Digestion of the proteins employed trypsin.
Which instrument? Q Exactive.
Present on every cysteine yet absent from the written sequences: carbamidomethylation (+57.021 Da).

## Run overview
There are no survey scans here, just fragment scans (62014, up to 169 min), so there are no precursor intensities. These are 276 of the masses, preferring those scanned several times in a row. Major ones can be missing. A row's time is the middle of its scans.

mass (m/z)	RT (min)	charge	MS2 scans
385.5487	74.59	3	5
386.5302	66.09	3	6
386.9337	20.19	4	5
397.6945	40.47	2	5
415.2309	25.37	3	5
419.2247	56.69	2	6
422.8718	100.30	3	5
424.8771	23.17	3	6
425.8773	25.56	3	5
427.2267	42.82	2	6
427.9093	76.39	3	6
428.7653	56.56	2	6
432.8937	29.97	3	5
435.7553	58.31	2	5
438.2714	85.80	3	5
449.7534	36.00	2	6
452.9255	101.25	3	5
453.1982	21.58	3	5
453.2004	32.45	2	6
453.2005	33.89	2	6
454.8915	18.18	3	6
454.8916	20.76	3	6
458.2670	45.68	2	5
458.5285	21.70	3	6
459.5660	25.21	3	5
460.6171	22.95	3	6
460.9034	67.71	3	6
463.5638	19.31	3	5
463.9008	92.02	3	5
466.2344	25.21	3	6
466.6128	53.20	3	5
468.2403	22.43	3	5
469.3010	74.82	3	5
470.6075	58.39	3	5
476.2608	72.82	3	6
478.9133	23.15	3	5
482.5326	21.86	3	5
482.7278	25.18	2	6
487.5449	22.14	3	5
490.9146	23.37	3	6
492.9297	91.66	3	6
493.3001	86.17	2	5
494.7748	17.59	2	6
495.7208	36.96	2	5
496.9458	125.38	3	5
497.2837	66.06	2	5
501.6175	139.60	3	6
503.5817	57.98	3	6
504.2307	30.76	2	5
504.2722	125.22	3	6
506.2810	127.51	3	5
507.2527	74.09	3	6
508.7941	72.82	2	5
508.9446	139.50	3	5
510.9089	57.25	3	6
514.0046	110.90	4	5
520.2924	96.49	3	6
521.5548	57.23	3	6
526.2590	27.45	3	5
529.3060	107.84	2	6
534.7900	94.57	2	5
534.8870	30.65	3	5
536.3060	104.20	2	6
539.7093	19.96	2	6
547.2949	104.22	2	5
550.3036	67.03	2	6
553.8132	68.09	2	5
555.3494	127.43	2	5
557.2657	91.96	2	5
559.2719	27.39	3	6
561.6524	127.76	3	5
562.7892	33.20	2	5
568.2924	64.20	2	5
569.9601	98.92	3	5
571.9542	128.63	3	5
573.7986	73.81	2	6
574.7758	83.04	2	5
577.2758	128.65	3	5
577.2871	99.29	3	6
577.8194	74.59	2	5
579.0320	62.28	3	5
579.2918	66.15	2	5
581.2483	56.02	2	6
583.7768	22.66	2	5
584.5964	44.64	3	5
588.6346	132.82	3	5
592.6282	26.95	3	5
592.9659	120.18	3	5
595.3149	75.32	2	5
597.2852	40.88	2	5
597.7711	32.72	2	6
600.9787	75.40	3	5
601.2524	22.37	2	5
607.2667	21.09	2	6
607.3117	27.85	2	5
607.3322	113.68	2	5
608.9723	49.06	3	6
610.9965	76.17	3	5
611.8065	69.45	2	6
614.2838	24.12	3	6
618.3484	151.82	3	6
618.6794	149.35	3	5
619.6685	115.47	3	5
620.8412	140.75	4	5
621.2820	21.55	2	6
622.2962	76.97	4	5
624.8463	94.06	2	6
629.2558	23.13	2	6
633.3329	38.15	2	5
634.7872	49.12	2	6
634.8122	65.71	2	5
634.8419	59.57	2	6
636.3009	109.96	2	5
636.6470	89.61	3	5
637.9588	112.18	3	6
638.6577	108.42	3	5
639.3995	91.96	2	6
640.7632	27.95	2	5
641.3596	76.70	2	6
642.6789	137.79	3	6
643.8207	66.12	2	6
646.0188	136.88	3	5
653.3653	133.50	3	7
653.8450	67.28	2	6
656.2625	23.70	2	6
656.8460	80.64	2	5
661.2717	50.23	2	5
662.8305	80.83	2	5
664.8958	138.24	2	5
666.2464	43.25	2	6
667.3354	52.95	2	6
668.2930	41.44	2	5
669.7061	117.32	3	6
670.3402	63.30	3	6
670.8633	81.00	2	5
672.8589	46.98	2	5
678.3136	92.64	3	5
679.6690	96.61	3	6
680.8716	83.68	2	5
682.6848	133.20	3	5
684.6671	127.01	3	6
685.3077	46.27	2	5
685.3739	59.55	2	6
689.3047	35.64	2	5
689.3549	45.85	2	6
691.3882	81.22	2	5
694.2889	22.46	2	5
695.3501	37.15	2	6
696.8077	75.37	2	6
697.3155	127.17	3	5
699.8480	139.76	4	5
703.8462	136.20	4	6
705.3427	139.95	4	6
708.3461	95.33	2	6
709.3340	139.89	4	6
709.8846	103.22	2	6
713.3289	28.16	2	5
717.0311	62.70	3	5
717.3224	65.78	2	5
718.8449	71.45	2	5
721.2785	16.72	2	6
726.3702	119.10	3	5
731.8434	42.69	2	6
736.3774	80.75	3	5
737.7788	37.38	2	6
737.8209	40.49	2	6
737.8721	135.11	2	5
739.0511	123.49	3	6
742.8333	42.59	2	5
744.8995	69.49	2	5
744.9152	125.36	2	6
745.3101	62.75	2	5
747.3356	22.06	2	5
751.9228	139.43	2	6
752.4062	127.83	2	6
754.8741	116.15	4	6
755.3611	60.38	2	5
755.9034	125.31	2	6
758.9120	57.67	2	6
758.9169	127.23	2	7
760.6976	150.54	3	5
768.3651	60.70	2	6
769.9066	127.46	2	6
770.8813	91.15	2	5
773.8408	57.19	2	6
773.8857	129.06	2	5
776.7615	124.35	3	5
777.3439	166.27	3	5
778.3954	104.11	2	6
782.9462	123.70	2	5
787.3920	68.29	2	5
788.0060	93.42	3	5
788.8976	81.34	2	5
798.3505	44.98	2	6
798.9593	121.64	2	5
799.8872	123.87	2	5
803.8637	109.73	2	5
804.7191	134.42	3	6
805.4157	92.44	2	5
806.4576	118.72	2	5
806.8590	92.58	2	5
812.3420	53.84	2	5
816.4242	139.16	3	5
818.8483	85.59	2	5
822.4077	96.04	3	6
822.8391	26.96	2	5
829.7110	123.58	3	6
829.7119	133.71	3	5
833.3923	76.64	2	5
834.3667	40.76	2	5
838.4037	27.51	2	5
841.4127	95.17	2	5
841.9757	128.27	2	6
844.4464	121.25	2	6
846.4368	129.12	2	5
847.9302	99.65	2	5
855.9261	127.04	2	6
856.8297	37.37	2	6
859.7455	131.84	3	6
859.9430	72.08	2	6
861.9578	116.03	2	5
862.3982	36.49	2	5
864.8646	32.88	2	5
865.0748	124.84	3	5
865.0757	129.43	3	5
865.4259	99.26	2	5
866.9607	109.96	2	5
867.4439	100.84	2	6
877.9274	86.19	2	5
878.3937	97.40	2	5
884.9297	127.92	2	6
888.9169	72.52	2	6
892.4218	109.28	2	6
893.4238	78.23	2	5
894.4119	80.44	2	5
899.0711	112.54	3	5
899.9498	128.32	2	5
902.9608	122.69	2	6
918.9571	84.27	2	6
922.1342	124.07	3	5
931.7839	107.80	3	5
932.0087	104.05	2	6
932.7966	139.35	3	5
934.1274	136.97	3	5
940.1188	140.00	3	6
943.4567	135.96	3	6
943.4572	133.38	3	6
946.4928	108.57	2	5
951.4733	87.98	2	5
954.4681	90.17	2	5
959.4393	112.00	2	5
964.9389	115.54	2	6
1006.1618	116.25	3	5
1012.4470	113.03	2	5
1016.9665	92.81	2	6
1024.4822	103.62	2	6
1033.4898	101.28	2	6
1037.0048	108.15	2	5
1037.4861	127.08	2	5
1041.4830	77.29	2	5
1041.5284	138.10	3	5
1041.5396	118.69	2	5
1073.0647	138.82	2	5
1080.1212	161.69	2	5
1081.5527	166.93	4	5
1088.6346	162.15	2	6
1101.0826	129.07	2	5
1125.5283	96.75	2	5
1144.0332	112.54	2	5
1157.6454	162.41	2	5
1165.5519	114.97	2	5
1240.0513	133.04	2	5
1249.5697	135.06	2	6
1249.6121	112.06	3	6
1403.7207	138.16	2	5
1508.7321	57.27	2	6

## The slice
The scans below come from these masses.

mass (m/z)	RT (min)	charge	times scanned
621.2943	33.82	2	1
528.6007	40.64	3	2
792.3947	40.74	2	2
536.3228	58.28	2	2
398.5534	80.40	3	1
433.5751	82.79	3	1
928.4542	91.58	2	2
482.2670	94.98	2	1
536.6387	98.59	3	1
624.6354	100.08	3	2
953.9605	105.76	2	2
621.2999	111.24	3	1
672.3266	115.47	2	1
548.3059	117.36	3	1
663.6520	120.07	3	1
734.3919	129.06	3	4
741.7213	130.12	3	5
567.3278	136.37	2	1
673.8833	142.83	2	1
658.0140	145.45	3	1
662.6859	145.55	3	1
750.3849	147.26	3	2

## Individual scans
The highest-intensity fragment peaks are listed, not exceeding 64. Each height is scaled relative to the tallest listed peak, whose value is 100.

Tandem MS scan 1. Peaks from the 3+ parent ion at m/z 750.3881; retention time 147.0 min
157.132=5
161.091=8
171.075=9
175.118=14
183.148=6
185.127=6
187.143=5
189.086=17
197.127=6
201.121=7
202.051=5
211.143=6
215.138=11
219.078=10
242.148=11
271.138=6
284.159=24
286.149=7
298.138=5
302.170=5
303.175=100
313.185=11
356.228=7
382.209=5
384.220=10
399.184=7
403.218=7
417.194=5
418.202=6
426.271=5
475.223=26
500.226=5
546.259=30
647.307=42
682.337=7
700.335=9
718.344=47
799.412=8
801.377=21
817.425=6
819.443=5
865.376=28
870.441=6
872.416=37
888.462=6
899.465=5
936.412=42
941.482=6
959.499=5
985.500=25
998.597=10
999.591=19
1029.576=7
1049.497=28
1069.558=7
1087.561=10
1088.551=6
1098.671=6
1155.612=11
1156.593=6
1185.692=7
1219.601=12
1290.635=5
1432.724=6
Annotated peaks: no assignments
Best candidate: unidentified

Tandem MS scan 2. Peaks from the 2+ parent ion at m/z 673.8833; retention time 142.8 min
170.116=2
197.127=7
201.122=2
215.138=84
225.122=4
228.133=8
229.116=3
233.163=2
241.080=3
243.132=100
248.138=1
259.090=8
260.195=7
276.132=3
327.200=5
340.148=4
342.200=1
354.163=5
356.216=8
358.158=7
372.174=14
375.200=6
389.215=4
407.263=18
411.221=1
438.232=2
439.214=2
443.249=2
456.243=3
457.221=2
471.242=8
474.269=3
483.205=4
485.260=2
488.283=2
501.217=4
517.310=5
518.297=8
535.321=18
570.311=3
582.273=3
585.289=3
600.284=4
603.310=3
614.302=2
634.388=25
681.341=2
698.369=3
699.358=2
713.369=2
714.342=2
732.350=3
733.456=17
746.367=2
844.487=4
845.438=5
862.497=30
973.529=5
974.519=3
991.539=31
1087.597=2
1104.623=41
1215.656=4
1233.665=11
Annotated peaks: 260.195 is y2 +LK, 407.263 is y3 +F, 535.321 is y4 +Q, 634.388 is y5 +V, 733.456 is y6 +V, 862.497 is y7 +E, 991.539 is y8 +E, 1104.623 is y9 +L, 1233.665 is y10 +E, 243.132 is b2 +IE, 356.216 is b3 +L, 485.260 is b4 +E, 614.302 is b5 +E, 713.369 is b6 +V, 517.310 is y4-H2O, 518.297 is y4-NH3, 844.487 is y7-H2O, 973.529 is y8-H2O, 974.519 is y8-NH3, 1087.597 is y9-NH3, 1215.656 is y10-H2O, 225.122 is b2-H2O, 215.138 is a2, 201.122 is internal EV-CO, 228.133 is internal VQ, 229.116 is internal EV, 241.080 is internal EE-H2O, 248.138 is internal QF-CO, 259.090 is internal EE, 276.132 is internal QF, 327.200 is internal VVQ, 340.148 is internal EEV-H2O, 354.163 is internal ELE-H2O, 358.158 is internal EEV, 372.174 is internal ELE, 375.200 is internal VQF, 389.215 is internal QFL, 456.243 is internal EVVQ, 471.242 is internal LEEV, 474.269 is internal VVQF, 488.283 is internal VQFL, 501.217 is internal ELEE
Best candidate: IELEEVVQFLK, 99%

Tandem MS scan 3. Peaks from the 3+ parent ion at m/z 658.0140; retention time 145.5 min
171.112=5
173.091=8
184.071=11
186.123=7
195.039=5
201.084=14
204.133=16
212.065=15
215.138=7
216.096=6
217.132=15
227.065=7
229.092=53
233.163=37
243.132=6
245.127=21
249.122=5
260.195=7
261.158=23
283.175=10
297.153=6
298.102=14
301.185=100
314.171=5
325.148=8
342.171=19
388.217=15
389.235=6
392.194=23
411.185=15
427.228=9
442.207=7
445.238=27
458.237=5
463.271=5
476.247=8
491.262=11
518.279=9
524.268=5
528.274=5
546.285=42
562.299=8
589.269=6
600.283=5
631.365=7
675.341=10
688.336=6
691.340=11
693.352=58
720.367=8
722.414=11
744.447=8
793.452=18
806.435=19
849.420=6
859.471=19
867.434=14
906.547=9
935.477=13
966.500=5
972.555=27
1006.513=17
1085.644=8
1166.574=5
Annotated peaks: 204.133 is y2 +GK, 301.185 is y3 +P, 388.217 is y4 +S, 445.238 is y5 +G, 546.285 is y6 +T, 693.352 is y7 +F, 806.435 is y8 +I, 935.477 is y9 +E, 1006.513 is y10 +A, 261.158 is b2 +FL, 476.247 is b4 +SQ, 720.367 is b6 +PF, 867.434 is b7 +F, 966.500 is b8 +V, 1166.574 is b10 +AE, 186.123 is y2-H2O, 283.175 is y3-H2O, 427.228 is y5-H2O, 528.274 is y6-H2O, 675.341 is y7-H2O, 458.237 is b4-H2O, 849.420 is b7-H2O, 233.163 is a2, 171.112 is internal VA, 173.091 is internal AE-CO, 201.084 is internal AE, 215.138 is internal EI-CO, 216.096 is internal SQ, 217.132 is internal PF-CO, 243.132 is internal EI, 245.127 is internal PF, 249.122 is internal FT, 314.171 is internal AEI, 392.194 is internal PFF, 491.262 is internal PFFV, 562.299 is internal PFFVA, 691.340 is internal PFFVAE
Best candidate: FLSQPFFVAEIFTGSPGK, 99%

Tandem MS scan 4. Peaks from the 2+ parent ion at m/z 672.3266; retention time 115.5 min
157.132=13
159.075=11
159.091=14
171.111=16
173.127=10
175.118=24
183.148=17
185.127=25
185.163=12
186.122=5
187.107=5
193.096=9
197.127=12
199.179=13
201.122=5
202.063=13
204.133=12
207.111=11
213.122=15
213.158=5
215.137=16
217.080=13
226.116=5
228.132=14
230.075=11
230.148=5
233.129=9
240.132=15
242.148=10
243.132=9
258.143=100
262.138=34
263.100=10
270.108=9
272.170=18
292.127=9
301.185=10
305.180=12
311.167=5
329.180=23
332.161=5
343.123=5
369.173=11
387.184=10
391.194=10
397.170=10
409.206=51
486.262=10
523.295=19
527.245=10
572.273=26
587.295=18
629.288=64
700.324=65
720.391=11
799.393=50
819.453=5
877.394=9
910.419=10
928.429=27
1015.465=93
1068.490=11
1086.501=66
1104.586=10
Annotated peaks: 262.138 is y2 +DK, 409.206 is y3 +F, 572.273 is y4 +Y, 629.288 is y5 +G, 700.324 is y6 +A, 799.393 is y7 +V, 928.429 is y8 +E, 1015.465 is y9 +S, 1086.501 is y10 +A, 258.143 is b3 +SGL, 329.180 is b4 +A, 391.194 is y3-H2O, 910.419 is y8-H2O, 1068.490 is y10-H2O, 240.132 is b3-H2O, 311.167 is b4-H2O, 527.245 is b6-H2O, 230.148 is a3, 301.185 is a4, 157.132 is internal LA-CO, 159.075 is internal AS, 171.111 is internal GL, 185.127 is internal LA, 217.080 is internal SE, 228.132 is internal VAG, 242.148 is internal GLA, 263.100 is internal FD, 292.127 is internal AGY, 387.184 is internal ASEV
Best candidate: SGLASEVAGYFDK, 99%

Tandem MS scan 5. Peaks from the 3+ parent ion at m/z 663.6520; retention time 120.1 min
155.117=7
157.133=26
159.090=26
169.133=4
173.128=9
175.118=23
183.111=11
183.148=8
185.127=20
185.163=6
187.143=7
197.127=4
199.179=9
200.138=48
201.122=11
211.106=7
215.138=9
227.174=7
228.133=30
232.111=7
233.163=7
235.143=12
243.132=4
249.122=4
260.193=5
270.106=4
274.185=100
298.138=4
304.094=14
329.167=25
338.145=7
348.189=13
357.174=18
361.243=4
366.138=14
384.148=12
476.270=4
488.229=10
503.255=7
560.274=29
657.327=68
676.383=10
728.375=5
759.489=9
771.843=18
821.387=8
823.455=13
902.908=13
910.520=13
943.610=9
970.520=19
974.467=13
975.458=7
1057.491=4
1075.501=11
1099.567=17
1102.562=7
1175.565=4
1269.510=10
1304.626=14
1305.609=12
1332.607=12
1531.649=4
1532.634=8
Annotated peaks: 175.118 is y1 +R, 274.185 is y2 +V, 503.255 is y5 +GGD, 560.274 is y6 +G, 657.327 is y7 +P, 329.167 is y7^2, 771.843 is y15^2, 821.387 is y16^2 +V, 902.908 is y17^2 +Y, 185.127 is b2 +AI, 348.189 is b3 +Y, 1075.501 is b10, 1332.607 is b12 +WA, 1057.491 is b10-H2O, 157.133 is a2, 1304.626 is a12, 228.133 is internal GGL, 384.148 is internal PGGGD, 159.090 is imm. W
Best candidate: AIYVGGLYDTWAPGGGDVR with a sodium ion in place of a proton (+21.982 Da) (unlocalised), 45%; alternatively ALYVGGLYDTWAPGGGDVR with a sodium ion in place of a proton (+21.982 Da) (unlocalised), 45%
These differ only by I and L, which have the same mass.

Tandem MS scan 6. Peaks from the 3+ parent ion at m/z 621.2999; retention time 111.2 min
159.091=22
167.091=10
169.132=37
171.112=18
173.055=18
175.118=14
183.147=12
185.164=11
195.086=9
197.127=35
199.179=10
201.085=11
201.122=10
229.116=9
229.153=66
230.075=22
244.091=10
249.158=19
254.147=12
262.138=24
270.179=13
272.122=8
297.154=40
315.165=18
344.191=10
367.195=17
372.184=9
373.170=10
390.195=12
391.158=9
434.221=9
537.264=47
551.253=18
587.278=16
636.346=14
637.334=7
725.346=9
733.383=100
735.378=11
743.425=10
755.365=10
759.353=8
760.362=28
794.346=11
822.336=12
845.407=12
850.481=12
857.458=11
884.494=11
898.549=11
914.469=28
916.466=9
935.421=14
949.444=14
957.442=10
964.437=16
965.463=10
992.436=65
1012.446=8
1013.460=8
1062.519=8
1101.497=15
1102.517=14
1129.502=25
Annotated peaks: 262.138 is y2 +DK, 390.195 is y3 +Q, 537.264 is y4 +F, 733.383 is y6 +PV, 367.195 is y6^2, 760.362 is y13^2, 845.407 is y15^2 +GI, 173.055 is b2 +GD, 230.075 is b3 +G, 822.336 is b8, 935.421 is b9 +L, 992.436 is b10 +G, 1129.502 is b11 +H, 372.184 is y3-H2O, 373.170 is y3-NH3, 964.437 is a10, 1101.497 is a11, 391.158 is internal FQD, 587.278 is internal PVFQD, 159.091 is imm. W
Best candidate: GDGIAEAWLGHPVFQDK with a sodium ion in place of a proton (+21.982 Da); the site is not settled, 90%

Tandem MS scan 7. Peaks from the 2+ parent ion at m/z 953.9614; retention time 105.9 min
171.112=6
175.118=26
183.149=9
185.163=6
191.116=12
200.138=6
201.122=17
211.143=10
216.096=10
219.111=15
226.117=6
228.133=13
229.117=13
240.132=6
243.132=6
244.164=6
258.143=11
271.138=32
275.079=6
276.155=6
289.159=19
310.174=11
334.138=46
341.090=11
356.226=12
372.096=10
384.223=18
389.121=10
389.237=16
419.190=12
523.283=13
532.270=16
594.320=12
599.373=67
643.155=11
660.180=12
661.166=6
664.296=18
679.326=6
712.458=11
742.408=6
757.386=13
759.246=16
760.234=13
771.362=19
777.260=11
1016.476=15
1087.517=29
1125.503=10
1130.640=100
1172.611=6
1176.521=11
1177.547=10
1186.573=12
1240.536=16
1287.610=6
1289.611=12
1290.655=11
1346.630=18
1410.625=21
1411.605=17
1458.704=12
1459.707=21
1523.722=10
Annotated peaks: 175.118 is y1 +R, 289.159 is y2 +N, 664.296 is y5 +PYD, 1125.503 is y9, 1240.536 is y10 +D, 1410.625 is y12 +GI, 1523.722 is y13 +L, 271.138 is b3 +GVN, 384.223 is b4 +L, 1176.521 is y10-CH4SO, 1289.611 is y11-CH4SO, 1346.630 is y12-CH4SO, 1459.707 is y13-CH4SO, 356.226 is a4
Best candidate: GVNLLGIDSVM[Oxidation]QPYDNR, 90%

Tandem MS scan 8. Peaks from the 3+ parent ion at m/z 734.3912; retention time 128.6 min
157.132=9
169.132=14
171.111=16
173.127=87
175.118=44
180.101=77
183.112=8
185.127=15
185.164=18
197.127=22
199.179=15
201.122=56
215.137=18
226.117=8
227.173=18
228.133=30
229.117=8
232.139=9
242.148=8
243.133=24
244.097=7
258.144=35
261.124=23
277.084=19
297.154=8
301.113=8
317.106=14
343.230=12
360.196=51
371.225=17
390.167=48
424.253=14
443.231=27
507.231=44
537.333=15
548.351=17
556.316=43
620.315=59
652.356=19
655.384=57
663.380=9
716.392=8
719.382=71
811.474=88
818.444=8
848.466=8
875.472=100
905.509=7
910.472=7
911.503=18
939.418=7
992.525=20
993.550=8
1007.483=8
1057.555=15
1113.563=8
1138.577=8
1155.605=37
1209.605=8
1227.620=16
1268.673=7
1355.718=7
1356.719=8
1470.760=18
Annotated peaks: 175.118 is y1 +R, 232.139 is y2 +G, 360.196 is y4 +GA, 507.231 is y5 +M[Oxidation], 620.315 is y6 +L, 719.382 is y7 +V, 818.444 is y8 +V, 875.472 is y9 +G, 201.122 is b2 +TV, 258.144 is b3 +G, 371.225 is b4 +I, 911.503 is b9, 1113.563 is b11 +SD, 1227.620 is b12 +N, 443.231 is y5-CH4SO, 556.316 is y6-CH4SO, 655.384 is y7-CH4SO, 811.474 is y9-CH4SO, 183.112 is b2-H2O, 424.253 is b5-H2O, 537.333 is b6-H2O, 652.356 is b7-NH3, 1209.605 is b12-H2O, 173.127 is a2, 343.230 is a4, 157.132 is internal IA-CO, 171.111 is internal GI, 185.127 is internal IA, 215.137 is internal LE-CO, 228.133 is internal LN, 242.148 is internal GIA, 243.133 is internal LE, 261.124 is internal LM[Oxidation], 317.106 is internal SDN
Best candidate: TVGIALNLESDNVGVVLM[Oxidation]GAGR, 99%

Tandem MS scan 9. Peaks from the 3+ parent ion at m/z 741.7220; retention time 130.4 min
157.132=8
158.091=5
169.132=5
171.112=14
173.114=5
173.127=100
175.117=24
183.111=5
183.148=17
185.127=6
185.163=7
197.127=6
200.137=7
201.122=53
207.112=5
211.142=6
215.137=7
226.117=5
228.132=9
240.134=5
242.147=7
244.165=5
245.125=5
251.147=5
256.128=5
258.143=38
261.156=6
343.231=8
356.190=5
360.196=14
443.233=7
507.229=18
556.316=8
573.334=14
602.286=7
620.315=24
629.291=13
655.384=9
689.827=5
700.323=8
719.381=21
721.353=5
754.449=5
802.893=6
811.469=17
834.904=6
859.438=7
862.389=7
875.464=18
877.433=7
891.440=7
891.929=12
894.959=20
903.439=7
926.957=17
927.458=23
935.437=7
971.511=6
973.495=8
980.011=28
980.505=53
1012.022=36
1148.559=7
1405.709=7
Compared with scan 8, the neutral mass is about 21.99 Da heavier. The peaks in common include scan 8's b2, b3, y1, y4, y5, y6, y7 and y9.
Annotated peaks: 175.117 is y1 +R, 360.196 is y4 +GAG, 507.229 is y5 +M[Oxidation], 620.315 is y6 +L, 719.381 is y7 +V, 875.464 is y9 +GV, 834.904 is y16^2, 891.440 is y17^2 +L, 926.957 is y18^2 +A, 1012.022 is y20^2 +GI, 201.122 is b2 +TV, 258.143 is b3 +G, 158.091 is y1-NH3, 443.233 is y5-CH4SO, 556.316 is y6-CH4SO, 655.384 is y7-CH4SO, 754.449 is y8-CH4SO, 811.469 is y9-CH4SO, 802.893 is y16-CH4SO^2, 859.438 is y17-CH4SO^2, 894.959 is y18-CH4SO^2, 980.011 is y20-CH4SO^2, 183.111 is b2-H2O, 240.134 is b3-H2O, 173.127 is a2, 157.132 is internal IA-CO, 171.112 is internal GI, 185.127 is internal IA, 200.137 is internal LN-CO, 228.132 is internal LN, 242.147 is internal GIA, 927.458 is y18^2 M+1, 980.505 is y20-CH4SO^2 M+1
Best candidate: TVGIALNLESDNVGVVLM[Oxidation]GAGR + a sodium ion in place of a proton (+21.982 Da) (site open), 90%

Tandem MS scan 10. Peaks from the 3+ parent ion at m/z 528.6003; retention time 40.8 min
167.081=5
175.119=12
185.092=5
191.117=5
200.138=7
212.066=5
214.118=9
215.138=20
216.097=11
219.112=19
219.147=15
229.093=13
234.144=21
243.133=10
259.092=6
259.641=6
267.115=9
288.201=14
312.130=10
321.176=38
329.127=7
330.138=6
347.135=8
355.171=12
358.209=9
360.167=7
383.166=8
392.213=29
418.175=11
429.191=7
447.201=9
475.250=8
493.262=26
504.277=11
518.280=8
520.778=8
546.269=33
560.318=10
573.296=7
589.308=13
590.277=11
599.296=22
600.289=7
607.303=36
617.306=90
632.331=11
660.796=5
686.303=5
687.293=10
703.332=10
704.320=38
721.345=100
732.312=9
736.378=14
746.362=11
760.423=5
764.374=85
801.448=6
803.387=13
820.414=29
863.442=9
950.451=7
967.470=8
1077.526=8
Annotated peaks: 234.144 is y2 +SK, 321.176 is y3 +S, 392.213 is y4 +A, 493.262 is y5 +T, 607.303 is y6 +N, 721.345 is y7 +N, 820.414 is y8 +V, 200.138 is b2 +KA, 360.167 is b3 +C, 447.201 is b4 +S, 546.269 is b5 +V, 617.306 is b6 +A, 764.374 is b7 +F, 863.442 is b8 +V, 475.250 is y5-H2O, 590.277 is y6-NH3, 703.332 is y7-H2O, 704.320 is y7-NH3, 803.387 is y8-NH3, 950.451 is y9-NH3, 429.191 is b4-H2O, 599.296 is b6-H2O, 746.362 is b7-H2O, 589.308 is a6, 736.378 is a7, 191.117 is internal AF-CO, 214.118 is internal VN, 216.097 is internal NT, 219.112 is internal AF, 229.093 is internal NN, 312.130 is internal NNT-H2O, 329.127 is internal CSV-H2O, 330.138 is internal NNT, 347.135 is internal CSV, 418.175 is internal ACSV
Best candidate: KACSVAFVNNTASSK, 99%

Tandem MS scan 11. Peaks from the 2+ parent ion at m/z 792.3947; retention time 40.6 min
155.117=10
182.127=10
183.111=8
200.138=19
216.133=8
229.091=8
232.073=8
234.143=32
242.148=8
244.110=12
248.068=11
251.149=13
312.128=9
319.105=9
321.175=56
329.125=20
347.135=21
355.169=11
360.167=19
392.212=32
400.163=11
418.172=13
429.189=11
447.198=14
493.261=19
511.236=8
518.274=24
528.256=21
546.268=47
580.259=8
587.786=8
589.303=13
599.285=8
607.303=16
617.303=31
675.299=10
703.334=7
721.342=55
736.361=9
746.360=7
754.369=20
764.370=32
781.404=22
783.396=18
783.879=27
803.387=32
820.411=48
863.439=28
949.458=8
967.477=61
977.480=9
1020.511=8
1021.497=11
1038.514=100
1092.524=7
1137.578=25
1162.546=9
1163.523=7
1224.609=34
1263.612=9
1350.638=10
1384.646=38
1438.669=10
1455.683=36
The same neutral mass as scan 10, in a different charge state and at about the same time. Shared peaks include that scan's b8, y2, y3, y4, y5, y6, y7 and y8.
Annotated peaks: 234.143 is y2 +SK, 321.175 is y3 +S, 392.212 is y4 +A, 493.261 is y5 +T, 607.303 is y6 +N, 721.342 is y7 +N, 820.411 is y8 +V, 967.477 is y9 +F, 1038.514 is y10 +A, 1137.578 is y11 +V, 1224.609 is y12 +S, 1384.646 is y13 +C, 1455.683 is y14 +A, 200.138 is b2 +KA, 360.167 is b3 +C, 447.198 is b4 +S, 546.268 is b5 +V, 617.303 is b6 +A, 764.370 is b7 +F, 863.439 is b8 +V, 977.480 is b9 +N, 1263.612 is b12 +NTA, 1350.638 is b13 +S, 216.133 is y2-H2O, 703.334 is y7-H2O, 803.387 is y8-NH3, 949.458 is y9-H2O, 1020.511 is y10-H2O, 1021.497 is y10-NH3, 182.127 is b2-H2O, 183.111 is b2-NH3, 429.189 is b4-H2O, 528.256 is b5-H2O, 746.360 is b7-H2O, 587.786 is b11-H2O^2, 518.274 is a5, 783.879 is precursor-NH3^2, 229.091 is internal NN, 232.073 is internal AC, 248.068 is internal CS, 319.105 is internal ACS, 329.125 is internal CSV-H2O, 347.135 is internal CSV, 418.172 is internal ACSV
Best candidate: KACSVAFVNNTASSK, 99%

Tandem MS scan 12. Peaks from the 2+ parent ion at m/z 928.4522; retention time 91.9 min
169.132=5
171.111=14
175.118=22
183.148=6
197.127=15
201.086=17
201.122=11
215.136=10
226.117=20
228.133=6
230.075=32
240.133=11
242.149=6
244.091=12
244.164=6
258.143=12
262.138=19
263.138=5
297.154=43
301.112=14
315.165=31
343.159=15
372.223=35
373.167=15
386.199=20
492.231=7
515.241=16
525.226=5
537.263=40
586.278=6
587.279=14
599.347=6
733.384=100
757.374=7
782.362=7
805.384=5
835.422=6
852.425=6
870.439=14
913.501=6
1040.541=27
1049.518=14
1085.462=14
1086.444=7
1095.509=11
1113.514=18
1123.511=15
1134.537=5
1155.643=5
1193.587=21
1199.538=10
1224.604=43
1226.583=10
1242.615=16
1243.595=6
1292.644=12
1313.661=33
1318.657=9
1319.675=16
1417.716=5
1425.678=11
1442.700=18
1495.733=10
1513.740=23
Compared with scan 6, the neutral mass is about 5.99 Da lighter. Recurring here: that scan's b3, y2, y4 and y6. Shifted by that mass, divided by the ion's charge: scan 6's b11 to 1123.511, y13^2 to 757.374.
Annotated peaks: 262.138 is y2 +DK, 537.263 is y4 +FQ, 733.384 is y6 +PV, 870.439 is y7 +H, 1040.541 is y9 +LG, 1242.615 is y10 +W[Oxidation], 1313.661 is y11 +A, 1442.700 is y12 +E, 1513.740 is y13 +A, 757.374 is y13^2, 230.075 is b3 +GDG, 343.159 is b4 +I, 1123.511 is b11, 373.167 is y3-NH3, 852.425 is y7-H2O, 1224.604 is y10-H2O, 1425.678 is y12-NH3, 1495.733 is y13-H2O, 525.226 is b6-H2O, 315.165 is a4, 1095.509 is a11, 169.132 is internal PV-CO, 171.111 is internal GI, 197.127 is internal PV, 201.086 is internal AE, 242.149 is internal GIA, 244.091 is internal QD, 587.279 is internal PVFQD
Best candidate: GDGIAEAW[Oxidation]LGHPVFQDK, 90%

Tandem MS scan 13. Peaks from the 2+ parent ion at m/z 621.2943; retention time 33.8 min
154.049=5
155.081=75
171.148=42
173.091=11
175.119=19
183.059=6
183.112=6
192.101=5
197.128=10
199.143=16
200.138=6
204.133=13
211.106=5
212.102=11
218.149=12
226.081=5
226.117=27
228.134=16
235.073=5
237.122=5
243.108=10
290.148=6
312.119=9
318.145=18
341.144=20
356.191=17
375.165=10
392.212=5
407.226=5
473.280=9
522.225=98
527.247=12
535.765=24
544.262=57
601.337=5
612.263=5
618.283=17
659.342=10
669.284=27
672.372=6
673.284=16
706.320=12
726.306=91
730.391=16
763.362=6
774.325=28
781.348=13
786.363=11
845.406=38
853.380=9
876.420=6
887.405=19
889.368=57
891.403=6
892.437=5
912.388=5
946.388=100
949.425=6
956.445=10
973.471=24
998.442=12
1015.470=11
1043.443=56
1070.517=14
Annotated peaks: 218.149 is y2 +AK, 392.212 is y4 +SS, 612.263 is y6 +GM[Dioxidation], 669.284 is y7 +G, 726.306 is y8 +G, 889.368 is y9 +Y, 946.388 is y10 +G, 1043.443 is y11 +P, 522.225 is y11^2, 199.143 is b2 +VV, 200.138 is y2-H2O, 171.148 is a2, 155.081 is internal PG, 197.128 is internal VP, 318.145 is internal PGY, 375.165 is internal PGYG
Best candidate: VVPGYGGGM[Dioxidation]SSAK, 90%

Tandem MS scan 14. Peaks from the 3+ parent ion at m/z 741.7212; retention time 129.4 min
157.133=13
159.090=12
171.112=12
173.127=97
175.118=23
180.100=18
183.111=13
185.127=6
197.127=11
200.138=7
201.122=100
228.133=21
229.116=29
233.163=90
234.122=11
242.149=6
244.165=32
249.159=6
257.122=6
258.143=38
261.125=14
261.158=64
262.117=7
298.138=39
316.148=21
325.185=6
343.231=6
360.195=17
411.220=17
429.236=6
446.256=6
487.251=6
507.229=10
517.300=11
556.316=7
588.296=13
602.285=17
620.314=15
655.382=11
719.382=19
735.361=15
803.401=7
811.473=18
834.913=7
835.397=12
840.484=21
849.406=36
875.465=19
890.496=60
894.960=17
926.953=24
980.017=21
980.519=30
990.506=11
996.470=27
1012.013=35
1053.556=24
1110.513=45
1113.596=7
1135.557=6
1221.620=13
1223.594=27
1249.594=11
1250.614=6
Same precursor as scan 9. Shared peaks include scan 9's y4, y5, y6, y7, y9, y16^2, y18^2 and y20^2.
Annotated peaks: 175.118 is y1 +R, 360.195 is y4 +GAG, 507.229 is y5 +M[Oxidation], 620.314 is y6 +L, 719.382 is y7 +V, 875.465 is y9 +GV, 834.913 is y16^2, 926.953 is y18^2 +AL, 1012.013 is y20^2 +GI, 201.122 is b2 +TV, 258.143 is b3 +G, 1135.557 is b11, 1249.594 is b12 +N, 556.316 is y6-CH4SO, 655.382 is y7-CH4SO, 811.473 is y9-CH4SO, 894.960 is y18-CH4SO^2, 980.017 is y20-CH4SO^2, 183.111 is b2-H2O, 173.127 is a2, 242.149 is internal GIA, 980.519 is y20-CH4SO^2 M+1
Best candidate: TVGIALNLESDNVGVVLM[Oxidation]GAGR and a sodium ion in place of a proton (+21.982 Da), position not fixed by the fragments, 90%

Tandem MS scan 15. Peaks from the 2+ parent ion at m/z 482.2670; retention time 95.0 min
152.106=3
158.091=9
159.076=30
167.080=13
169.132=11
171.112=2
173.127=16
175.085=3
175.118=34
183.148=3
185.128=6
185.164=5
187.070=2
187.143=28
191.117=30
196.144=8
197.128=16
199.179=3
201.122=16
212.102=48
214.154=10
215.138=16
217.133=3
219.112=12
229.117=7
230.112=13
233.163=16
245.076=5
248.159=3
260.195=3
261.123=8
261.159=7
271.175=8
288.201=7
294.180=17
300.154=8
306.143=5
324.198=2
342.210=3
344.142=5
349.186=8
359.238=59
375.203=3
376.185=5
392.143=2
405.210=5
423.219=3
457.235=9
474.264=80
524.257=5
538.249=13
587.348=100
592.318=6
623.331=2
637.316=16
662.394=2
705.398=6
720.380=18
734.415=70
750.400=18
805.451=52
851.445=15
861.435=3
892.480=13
Annotated peaks: 175.118 is y1 +R, 288.201 is y2 +I, 359.238 is y3 +A, 474.264 is y4 +D, 587.348 is y5 +I, 294.180 is y5^2, 734.415 is y6 +F, 805.451 is y7 +A, 892.480 is y8 +S, 159.076 is b2 +AS, 230.112 is b3 +A, 158.091 is y1-NH3, 271.175 is y2-NH3, 342.210 is y3-NH3, 457.235 is y4-NH3, 212.102 is b3-H2O, 185.128 is internal AI, 187.070 is internal DA, 191.117 is internal AF-CO, 201.122 is internal ID-CO, 219.112 is internal AF, 229.117 is internal ID, 233.163 is internal FI-CO, 261.159 is internal FI, 300.154 is internal IDA, 306.143 is internal SAF, 376.185 is internal FID
Best candidate: ASAFIDAIR, 99%

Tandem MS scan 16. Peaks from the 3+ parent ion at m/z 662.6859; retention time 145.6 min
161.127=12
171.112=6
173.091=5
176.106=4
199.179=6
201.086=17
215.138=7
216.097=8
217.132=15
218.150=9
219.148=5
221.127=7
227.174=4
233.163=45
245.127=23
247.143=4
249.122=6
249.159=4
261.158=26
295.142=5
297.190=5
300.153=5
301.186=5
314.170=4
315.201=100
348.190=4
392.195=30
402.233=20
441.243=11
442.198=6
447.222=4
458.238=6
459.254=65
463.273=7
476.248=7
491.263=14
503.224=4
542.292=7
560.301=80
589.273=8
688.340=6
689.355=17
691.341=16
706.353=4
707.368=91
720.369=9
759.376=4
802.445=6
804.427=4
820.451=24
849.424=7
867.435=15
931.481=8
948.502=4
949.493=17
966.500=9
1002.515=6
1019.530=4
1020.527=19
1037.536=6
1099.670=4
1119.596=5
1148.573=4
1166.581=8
Annotated peaks: no assignments
Best candidate: no confident match

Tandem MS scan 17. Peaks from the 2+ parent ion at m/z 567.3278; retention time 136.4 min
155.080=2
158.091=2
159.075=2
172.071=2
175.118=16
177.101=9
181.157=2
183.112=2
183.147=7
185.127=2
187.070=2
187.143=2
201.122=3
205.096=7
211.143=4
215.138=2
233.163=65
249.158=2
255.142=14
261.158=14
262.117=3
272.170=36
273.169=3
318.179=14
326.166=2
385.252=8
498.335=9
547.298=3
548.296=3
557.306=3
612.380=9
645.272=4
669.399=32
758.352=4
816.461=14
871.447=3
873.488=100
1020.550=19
Annotated peaks: 175.118 is y1 +R, 272.170 is y2 +P, 385.252 is y3 +I, 498.335 is y4 +L, 612.380 is y5 +N, 669.399 is y6 +G, 816.461 is y7 +F, 873.488 is y8 +G, 1020.550 is y9 +F, 261.158 is b2 +LF, 318.179 is b3 +G, 158.091 is y1-NH3, 255.142 is y2-NH3, 233.163 is a2, 172.071 is internal GN, 177.101 is internal FG-CO, 183.147 is internal IP-CO, 205.096 is internal FG, 211.143 is internal IP, 262.117 is internal GFG
Best candidate: LFGFGNLIPR, 99%

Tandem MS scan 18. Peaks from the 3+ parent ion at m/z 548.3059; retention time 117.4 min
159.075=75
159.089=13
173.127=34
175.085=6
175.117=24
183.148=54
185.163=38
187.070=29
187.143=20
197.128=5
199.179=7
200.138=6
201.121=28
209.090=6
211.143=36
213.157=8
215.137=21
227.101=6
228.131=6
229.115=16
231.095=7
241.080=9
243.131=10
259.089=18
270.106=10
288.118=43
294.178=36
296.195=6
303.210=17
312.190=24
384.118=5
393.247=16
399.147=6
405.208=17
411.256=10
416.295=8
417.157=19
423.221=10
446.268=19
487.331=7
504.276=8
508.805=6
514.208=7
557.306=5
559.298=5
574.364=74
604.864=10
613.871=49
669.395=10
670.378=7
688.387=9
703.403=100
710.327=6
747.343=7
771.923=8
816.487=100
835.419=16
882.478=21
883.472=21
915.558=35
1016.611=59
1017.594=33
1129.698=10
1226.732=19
Annotated peaks: 303.210 is y2 +RK, 416.295 is y3 +I, 487.331 is y4 +A, 574.364 is y5 +S, 703.403 is y6 +E, 816.487 is y7 +L, 915.558 is y8 +V, 1016.611 is y9 +T, 508.805 is y9^2, 1129.698 is y10 +L, 1226.732 is y11 +P, 613.871 is y11^2, 159.075 is b2 +TG, 288.118 is b3 +E, 417.157 is b4 +E, 514.208 is b5 +P, 200.138 is y3-NH3^2, 604.864 is y11-H2O^2, 669.395 is y12-H2O^2, 270.106 is b3-H2O, 399.147 is b4-H2O, 710.327 is b7-H2O, 173.127 is internal TV-CO, 183.148 is internal PL-CO, 185.163 is internal VL-CO, 187.070 is internal GE, 187.143 is internal LT-CO, 197.128 is internal LT-H2O, 201.121 is internal TV, 209.090 is internal EP-H2O, 211.143 is internal PL, 213.157 is internal VL, 215.137 is internal LT, 227.101 is internal EP, 231.095 is internal EE-CO, 241.080 is internal EE-H2O, 243.131 is internal LE, 259.089 is internal EE, 294.178 is internal PLT-H2O, 312.190 is internal PLT, 411.256 is internal PLTV
Best candidate: TGEEPLTVLESAIRK, 99%

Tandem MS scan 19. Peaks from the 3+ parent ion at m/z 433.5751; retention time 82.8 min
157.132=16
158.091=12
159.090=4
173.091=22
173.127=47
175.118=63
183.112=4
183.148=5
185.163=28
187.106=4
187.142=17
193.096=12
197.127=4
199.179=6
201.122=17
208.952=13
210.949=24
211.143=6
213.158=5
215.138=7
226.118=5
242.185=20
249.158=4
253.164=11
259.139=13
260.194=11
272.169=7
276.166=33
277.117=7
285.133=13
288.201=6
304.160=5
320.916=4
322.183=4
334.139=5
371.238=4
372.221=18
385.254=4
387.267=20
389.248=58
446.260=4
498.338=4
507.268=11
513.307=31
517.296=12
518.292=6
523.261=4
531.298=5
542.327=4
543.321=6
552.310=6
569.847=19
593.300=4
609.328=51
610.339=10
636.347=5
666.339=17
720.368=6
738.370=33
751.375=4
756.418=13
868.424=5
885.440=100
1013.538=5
Annotated peaks: 175.118 is y1 +R, 276.166 is y2 +T, 389.248 is y3 +L, 552.310 is y4 +Y, 609.328 is y5 +G, 738.370 is y6 +E, 885.440 is y7 +F, 1013.538 is y8 +K, 507.268 is y8^2, 173.091 is b2 +TA, 158.091 is y1-NH3, 259.139 is y2-NH3, 371.238 is y3-H2O, 372.221 is y3-NH3, 720.368 is y6-H2O, 868.424 is y7-NH3, 543.321 is b5-H2O, 272.169 is b5-H2O^2, 187.142 is internal LT-CO, 197.127 is internal LT-H2O, 215.138 is internal LT, 242.185 is internal LK, 277.117 is internal FE, 334.139 is internal FEG, 518.292 is internal LKFE
Best candidate: TALKFEGYLTR, 99%

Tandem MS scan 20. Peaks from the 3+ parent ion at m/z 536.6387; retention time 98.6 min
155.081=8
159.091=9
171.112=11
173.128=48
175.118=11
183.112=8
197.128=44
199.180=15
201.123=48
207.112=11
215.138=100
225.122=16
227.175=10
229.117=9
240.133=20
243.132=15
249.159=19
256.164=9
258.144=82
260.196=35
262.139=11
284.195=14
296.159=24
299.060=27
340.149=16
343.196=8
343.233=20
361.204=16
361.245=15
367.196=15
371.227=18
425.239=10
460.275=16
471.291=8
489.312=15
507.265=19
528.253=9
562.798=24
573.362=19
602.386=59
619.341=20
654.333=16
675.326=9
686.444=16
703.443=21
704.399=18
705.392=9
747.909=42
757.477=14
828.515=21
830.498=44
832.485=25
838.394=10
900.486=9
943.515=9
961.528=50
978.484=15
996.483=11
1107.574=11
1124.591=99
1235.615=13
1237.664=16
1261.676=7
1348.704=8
Annotated peaks: 260.196 is y2 +LK, 703.443 is y6, 832.485 is y7 +E, 961.528 is y8 +E, 1124.591 is y9 +Y, 562.798 is y9^2, 1237.664 is y10 +I, 619.341 is y10^2, 704.399 is y12^2 +GL, 747.909 is y13^2 +S, 201.123 is b2 +IS, 258.144 is b3 +G, 371.227 is b4 +L, 1348.704 is b12, 215.138 is y4-NH3^2, 943.515 is y8-H2O, 183.112 is b2-H2O, 240.133 is b3-H2O, 173.128 is a2, 343.233 is a4, 171.112 is internal GL, 199.180 is internal LI-CO, 227.175 is internal LI, 284.195 is internal GLI
Best candidate: ISGLIYEETRSVLK, 99%

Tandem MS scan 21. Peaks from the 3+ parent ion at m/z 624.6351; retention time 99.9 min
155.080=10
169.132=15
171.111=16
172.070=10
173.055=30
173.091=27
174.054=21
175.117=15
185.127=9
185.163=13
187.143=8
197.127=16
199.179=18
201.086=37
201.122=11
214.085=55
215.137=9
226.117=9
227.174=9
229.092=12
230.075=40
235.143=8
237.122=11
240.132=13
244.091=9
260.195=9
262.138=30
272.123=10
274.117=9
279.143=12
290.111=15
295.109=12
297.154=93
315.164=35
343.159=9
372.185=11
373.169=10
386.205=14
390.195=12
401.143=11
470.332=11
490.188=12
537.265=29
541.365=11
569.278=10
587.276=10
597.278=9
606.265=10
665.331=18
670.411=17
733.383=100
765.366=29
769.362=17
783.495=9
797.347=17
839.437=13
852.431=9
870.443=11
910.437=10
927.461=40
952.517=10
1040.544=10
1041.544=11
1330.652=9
Against scan 6, this peptide measures about 10.01 Da heavier. Recurring here: scan 6's b2, b3, y2, y3, y4 and y6. Moved by the same mass, divided by the ion's charge: scan 6's y13^2 to 765.366.
Annotated peaks: 262.138 is y2 +DK, 390.195 is y3 +Q, 537.265 is y4 +F, 733.383 is y6 +PV, 870.443 is y7 +H, 927.461 is y8 +G, 1040.544 is y9 +L, 665.331 is y11^2 +AW[Dioxidation], 765.366 is y13^2 +AE, 173.055 is b2 +GD, 230.075 is b3 +G, 343.159 is b4 +I, 372.185 is y3-H2O, 373.169 is y3-NH3, 852.431 is y7-H2O, 910.437 is y8-NH3, 315.164 is a4, 272.123 is internal AEA, 490.188 is internal AEAW[Dioxidation], 587.276 is internal PVFQD, 1041.544 is y9 M+1
Best candidate: GDGIAEAW[Dioxidation]LGHPVFQDK, 85%

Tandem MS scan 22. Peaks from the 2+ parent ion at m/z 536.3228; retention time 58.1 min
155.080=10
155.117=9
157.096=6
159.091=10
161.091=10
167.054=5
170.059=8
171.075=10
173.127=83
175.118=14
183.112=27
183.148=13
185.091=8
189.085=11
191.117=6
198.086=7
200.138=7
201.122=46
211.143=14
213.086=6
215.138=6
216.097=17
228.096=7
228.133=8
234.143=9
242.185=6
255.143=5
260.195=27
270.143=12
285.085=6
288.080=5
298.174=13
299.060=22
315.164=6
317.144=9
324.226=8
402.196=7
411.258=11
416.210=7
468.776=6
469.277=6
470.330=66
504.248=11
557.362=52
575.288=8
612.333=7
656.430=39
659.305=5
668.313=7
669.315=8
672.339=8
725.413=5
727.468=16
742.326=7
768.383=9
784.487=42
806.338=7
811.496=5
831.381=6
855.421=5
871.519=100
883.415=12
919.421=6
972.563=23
Annotated peaks: 260.195 is y2 +LK, 470.330 is y4 +PI, 557.362 is y5 +S, 656.430 is y6 +V, 727.468 is y7 +A, 784.487 is y8 +G, 871.519 is y9 +S, 972.563 is y10 +T, 201.122 is b2 +VT, 416.210 is b5 +SGA, 242.185 is y2-H2O, 183.112 is b2-H2O, 270.143 is b3-H2O, 173.127 is a2, 157.096 is internal SP-CO, 161.091 is internal TS-CO, 171.075 is internal TS-H2O, 183.148 is internal PI-CO, 185.091 is internal SP, 189.085 is internal TS, 198.086 is internal SGA-H2O, 211.143 is internal PI, 216.097 is internal SGA, 228.133 is internal GAV, 298.174 is internal SPI, 315.164 is internal SGAV, 317.144 is internal TSGA, 324.226 is internal PIL, 411.258 is internal SPIL
Best candidate: VTSGAVSPILK, 99%

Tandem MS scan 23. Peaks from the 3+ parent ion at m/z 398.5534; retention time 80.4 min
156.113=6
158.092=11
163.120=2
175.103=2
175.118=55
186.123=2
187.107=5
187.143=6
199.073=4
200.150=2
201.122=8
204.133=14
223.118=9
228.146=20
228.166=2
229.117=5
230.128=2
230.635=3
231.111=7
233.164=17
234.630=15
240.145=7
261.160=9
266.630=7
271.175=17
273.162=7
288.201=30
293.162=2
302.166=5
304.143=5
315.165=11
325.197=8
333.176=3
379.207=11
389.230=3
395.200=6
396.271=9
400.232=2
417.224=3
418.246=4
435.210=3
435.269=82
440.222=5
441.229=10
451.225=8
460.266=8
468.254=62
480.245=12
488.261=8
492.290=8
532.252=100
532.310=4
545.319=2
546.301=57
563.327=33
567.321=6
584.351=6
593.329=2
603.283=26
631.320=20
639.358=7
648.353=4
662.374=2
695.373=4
Annotated peaks: 175.118 is y1 +R, 288.201 is y2 +L, 435.269 is y3 +F, 563.327 is y4 +Q, 304.143 is b2 +M[Oxidation]R, 417.224 is b3 +L, 532.252 is b4 +D, 266.630 is b4^2, 631.320 is b5 +V, 158.092 is y1-NH3, 271.175 is y2-NH3, 418.246 is y3-NH3, 545.319 is y4-H2O, 546.301 is y4-NH3, 240.145 is b2-CH4SO, 468.254 is b4-CH4SO, 567.321 is b5-CH4SO, 389.230 is a3, 201.122 is internal LD-CO, 229.117 is internal LD, 233.164 is internal FL-CO, 261.160 is internal FL
Best candidate: M[Oxidation]RLDVQFLR, 99%

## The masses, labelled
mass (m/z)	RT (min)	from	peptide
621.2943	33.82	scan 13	VVPGYGGGM[Dioxidation]SSAK
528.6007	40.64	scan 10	KACSVAFVNNTASSK
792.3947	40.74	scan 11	KACSVAFVNNTASSK
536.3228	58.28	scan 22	VTSGAVSPILK
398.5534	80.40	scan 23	M[Oxidation]RLDVQFLR
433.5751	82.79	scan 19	TALKFEGYLTR
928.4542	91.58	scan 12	GDGIAEAW[Oxidation]LGHPVFQDK
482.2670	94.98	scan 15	ASAFIDAIR
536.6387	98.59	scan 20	ISGLIYEETRSVLK
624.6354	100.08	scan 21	GDGIAEAW[Dioxidation]LGHPVFQDK
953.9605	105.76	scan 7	GVNLLGIDSVM[Oxidation]QPYDNR
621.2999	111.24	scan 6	GDGIAEAWLGHPVFQDK with a sodium ion in place of a proton (+21.982 Da); the site is not settled
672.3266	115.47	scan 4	SGLASEVAGYFDK
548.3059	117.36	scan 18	TGEEPLTVLESAIRK
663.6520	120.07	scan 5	AIYVGGLYDTWAPGGGDVR plus a sodium ion in place of a proton (+21.982 Da), site not determined (I or L uncertain)
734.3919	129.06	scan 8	TVGIALNLESDNVGVVLM[Oxidation]GAGR
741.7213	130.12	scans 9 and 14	TVGIALNLESDNVGVVLM[Oxidation]GAGR with a sodium ion in place of a proton (+21.982 Da) (unlocalised)
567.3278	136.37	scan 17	LFGFGNLIPR
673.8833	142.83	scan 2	IELEEVVQFLK
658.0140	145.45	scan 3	FLSQPFFVAEIFTGSPGK
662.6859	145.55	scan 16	not assigned
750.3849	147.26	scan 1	not assigned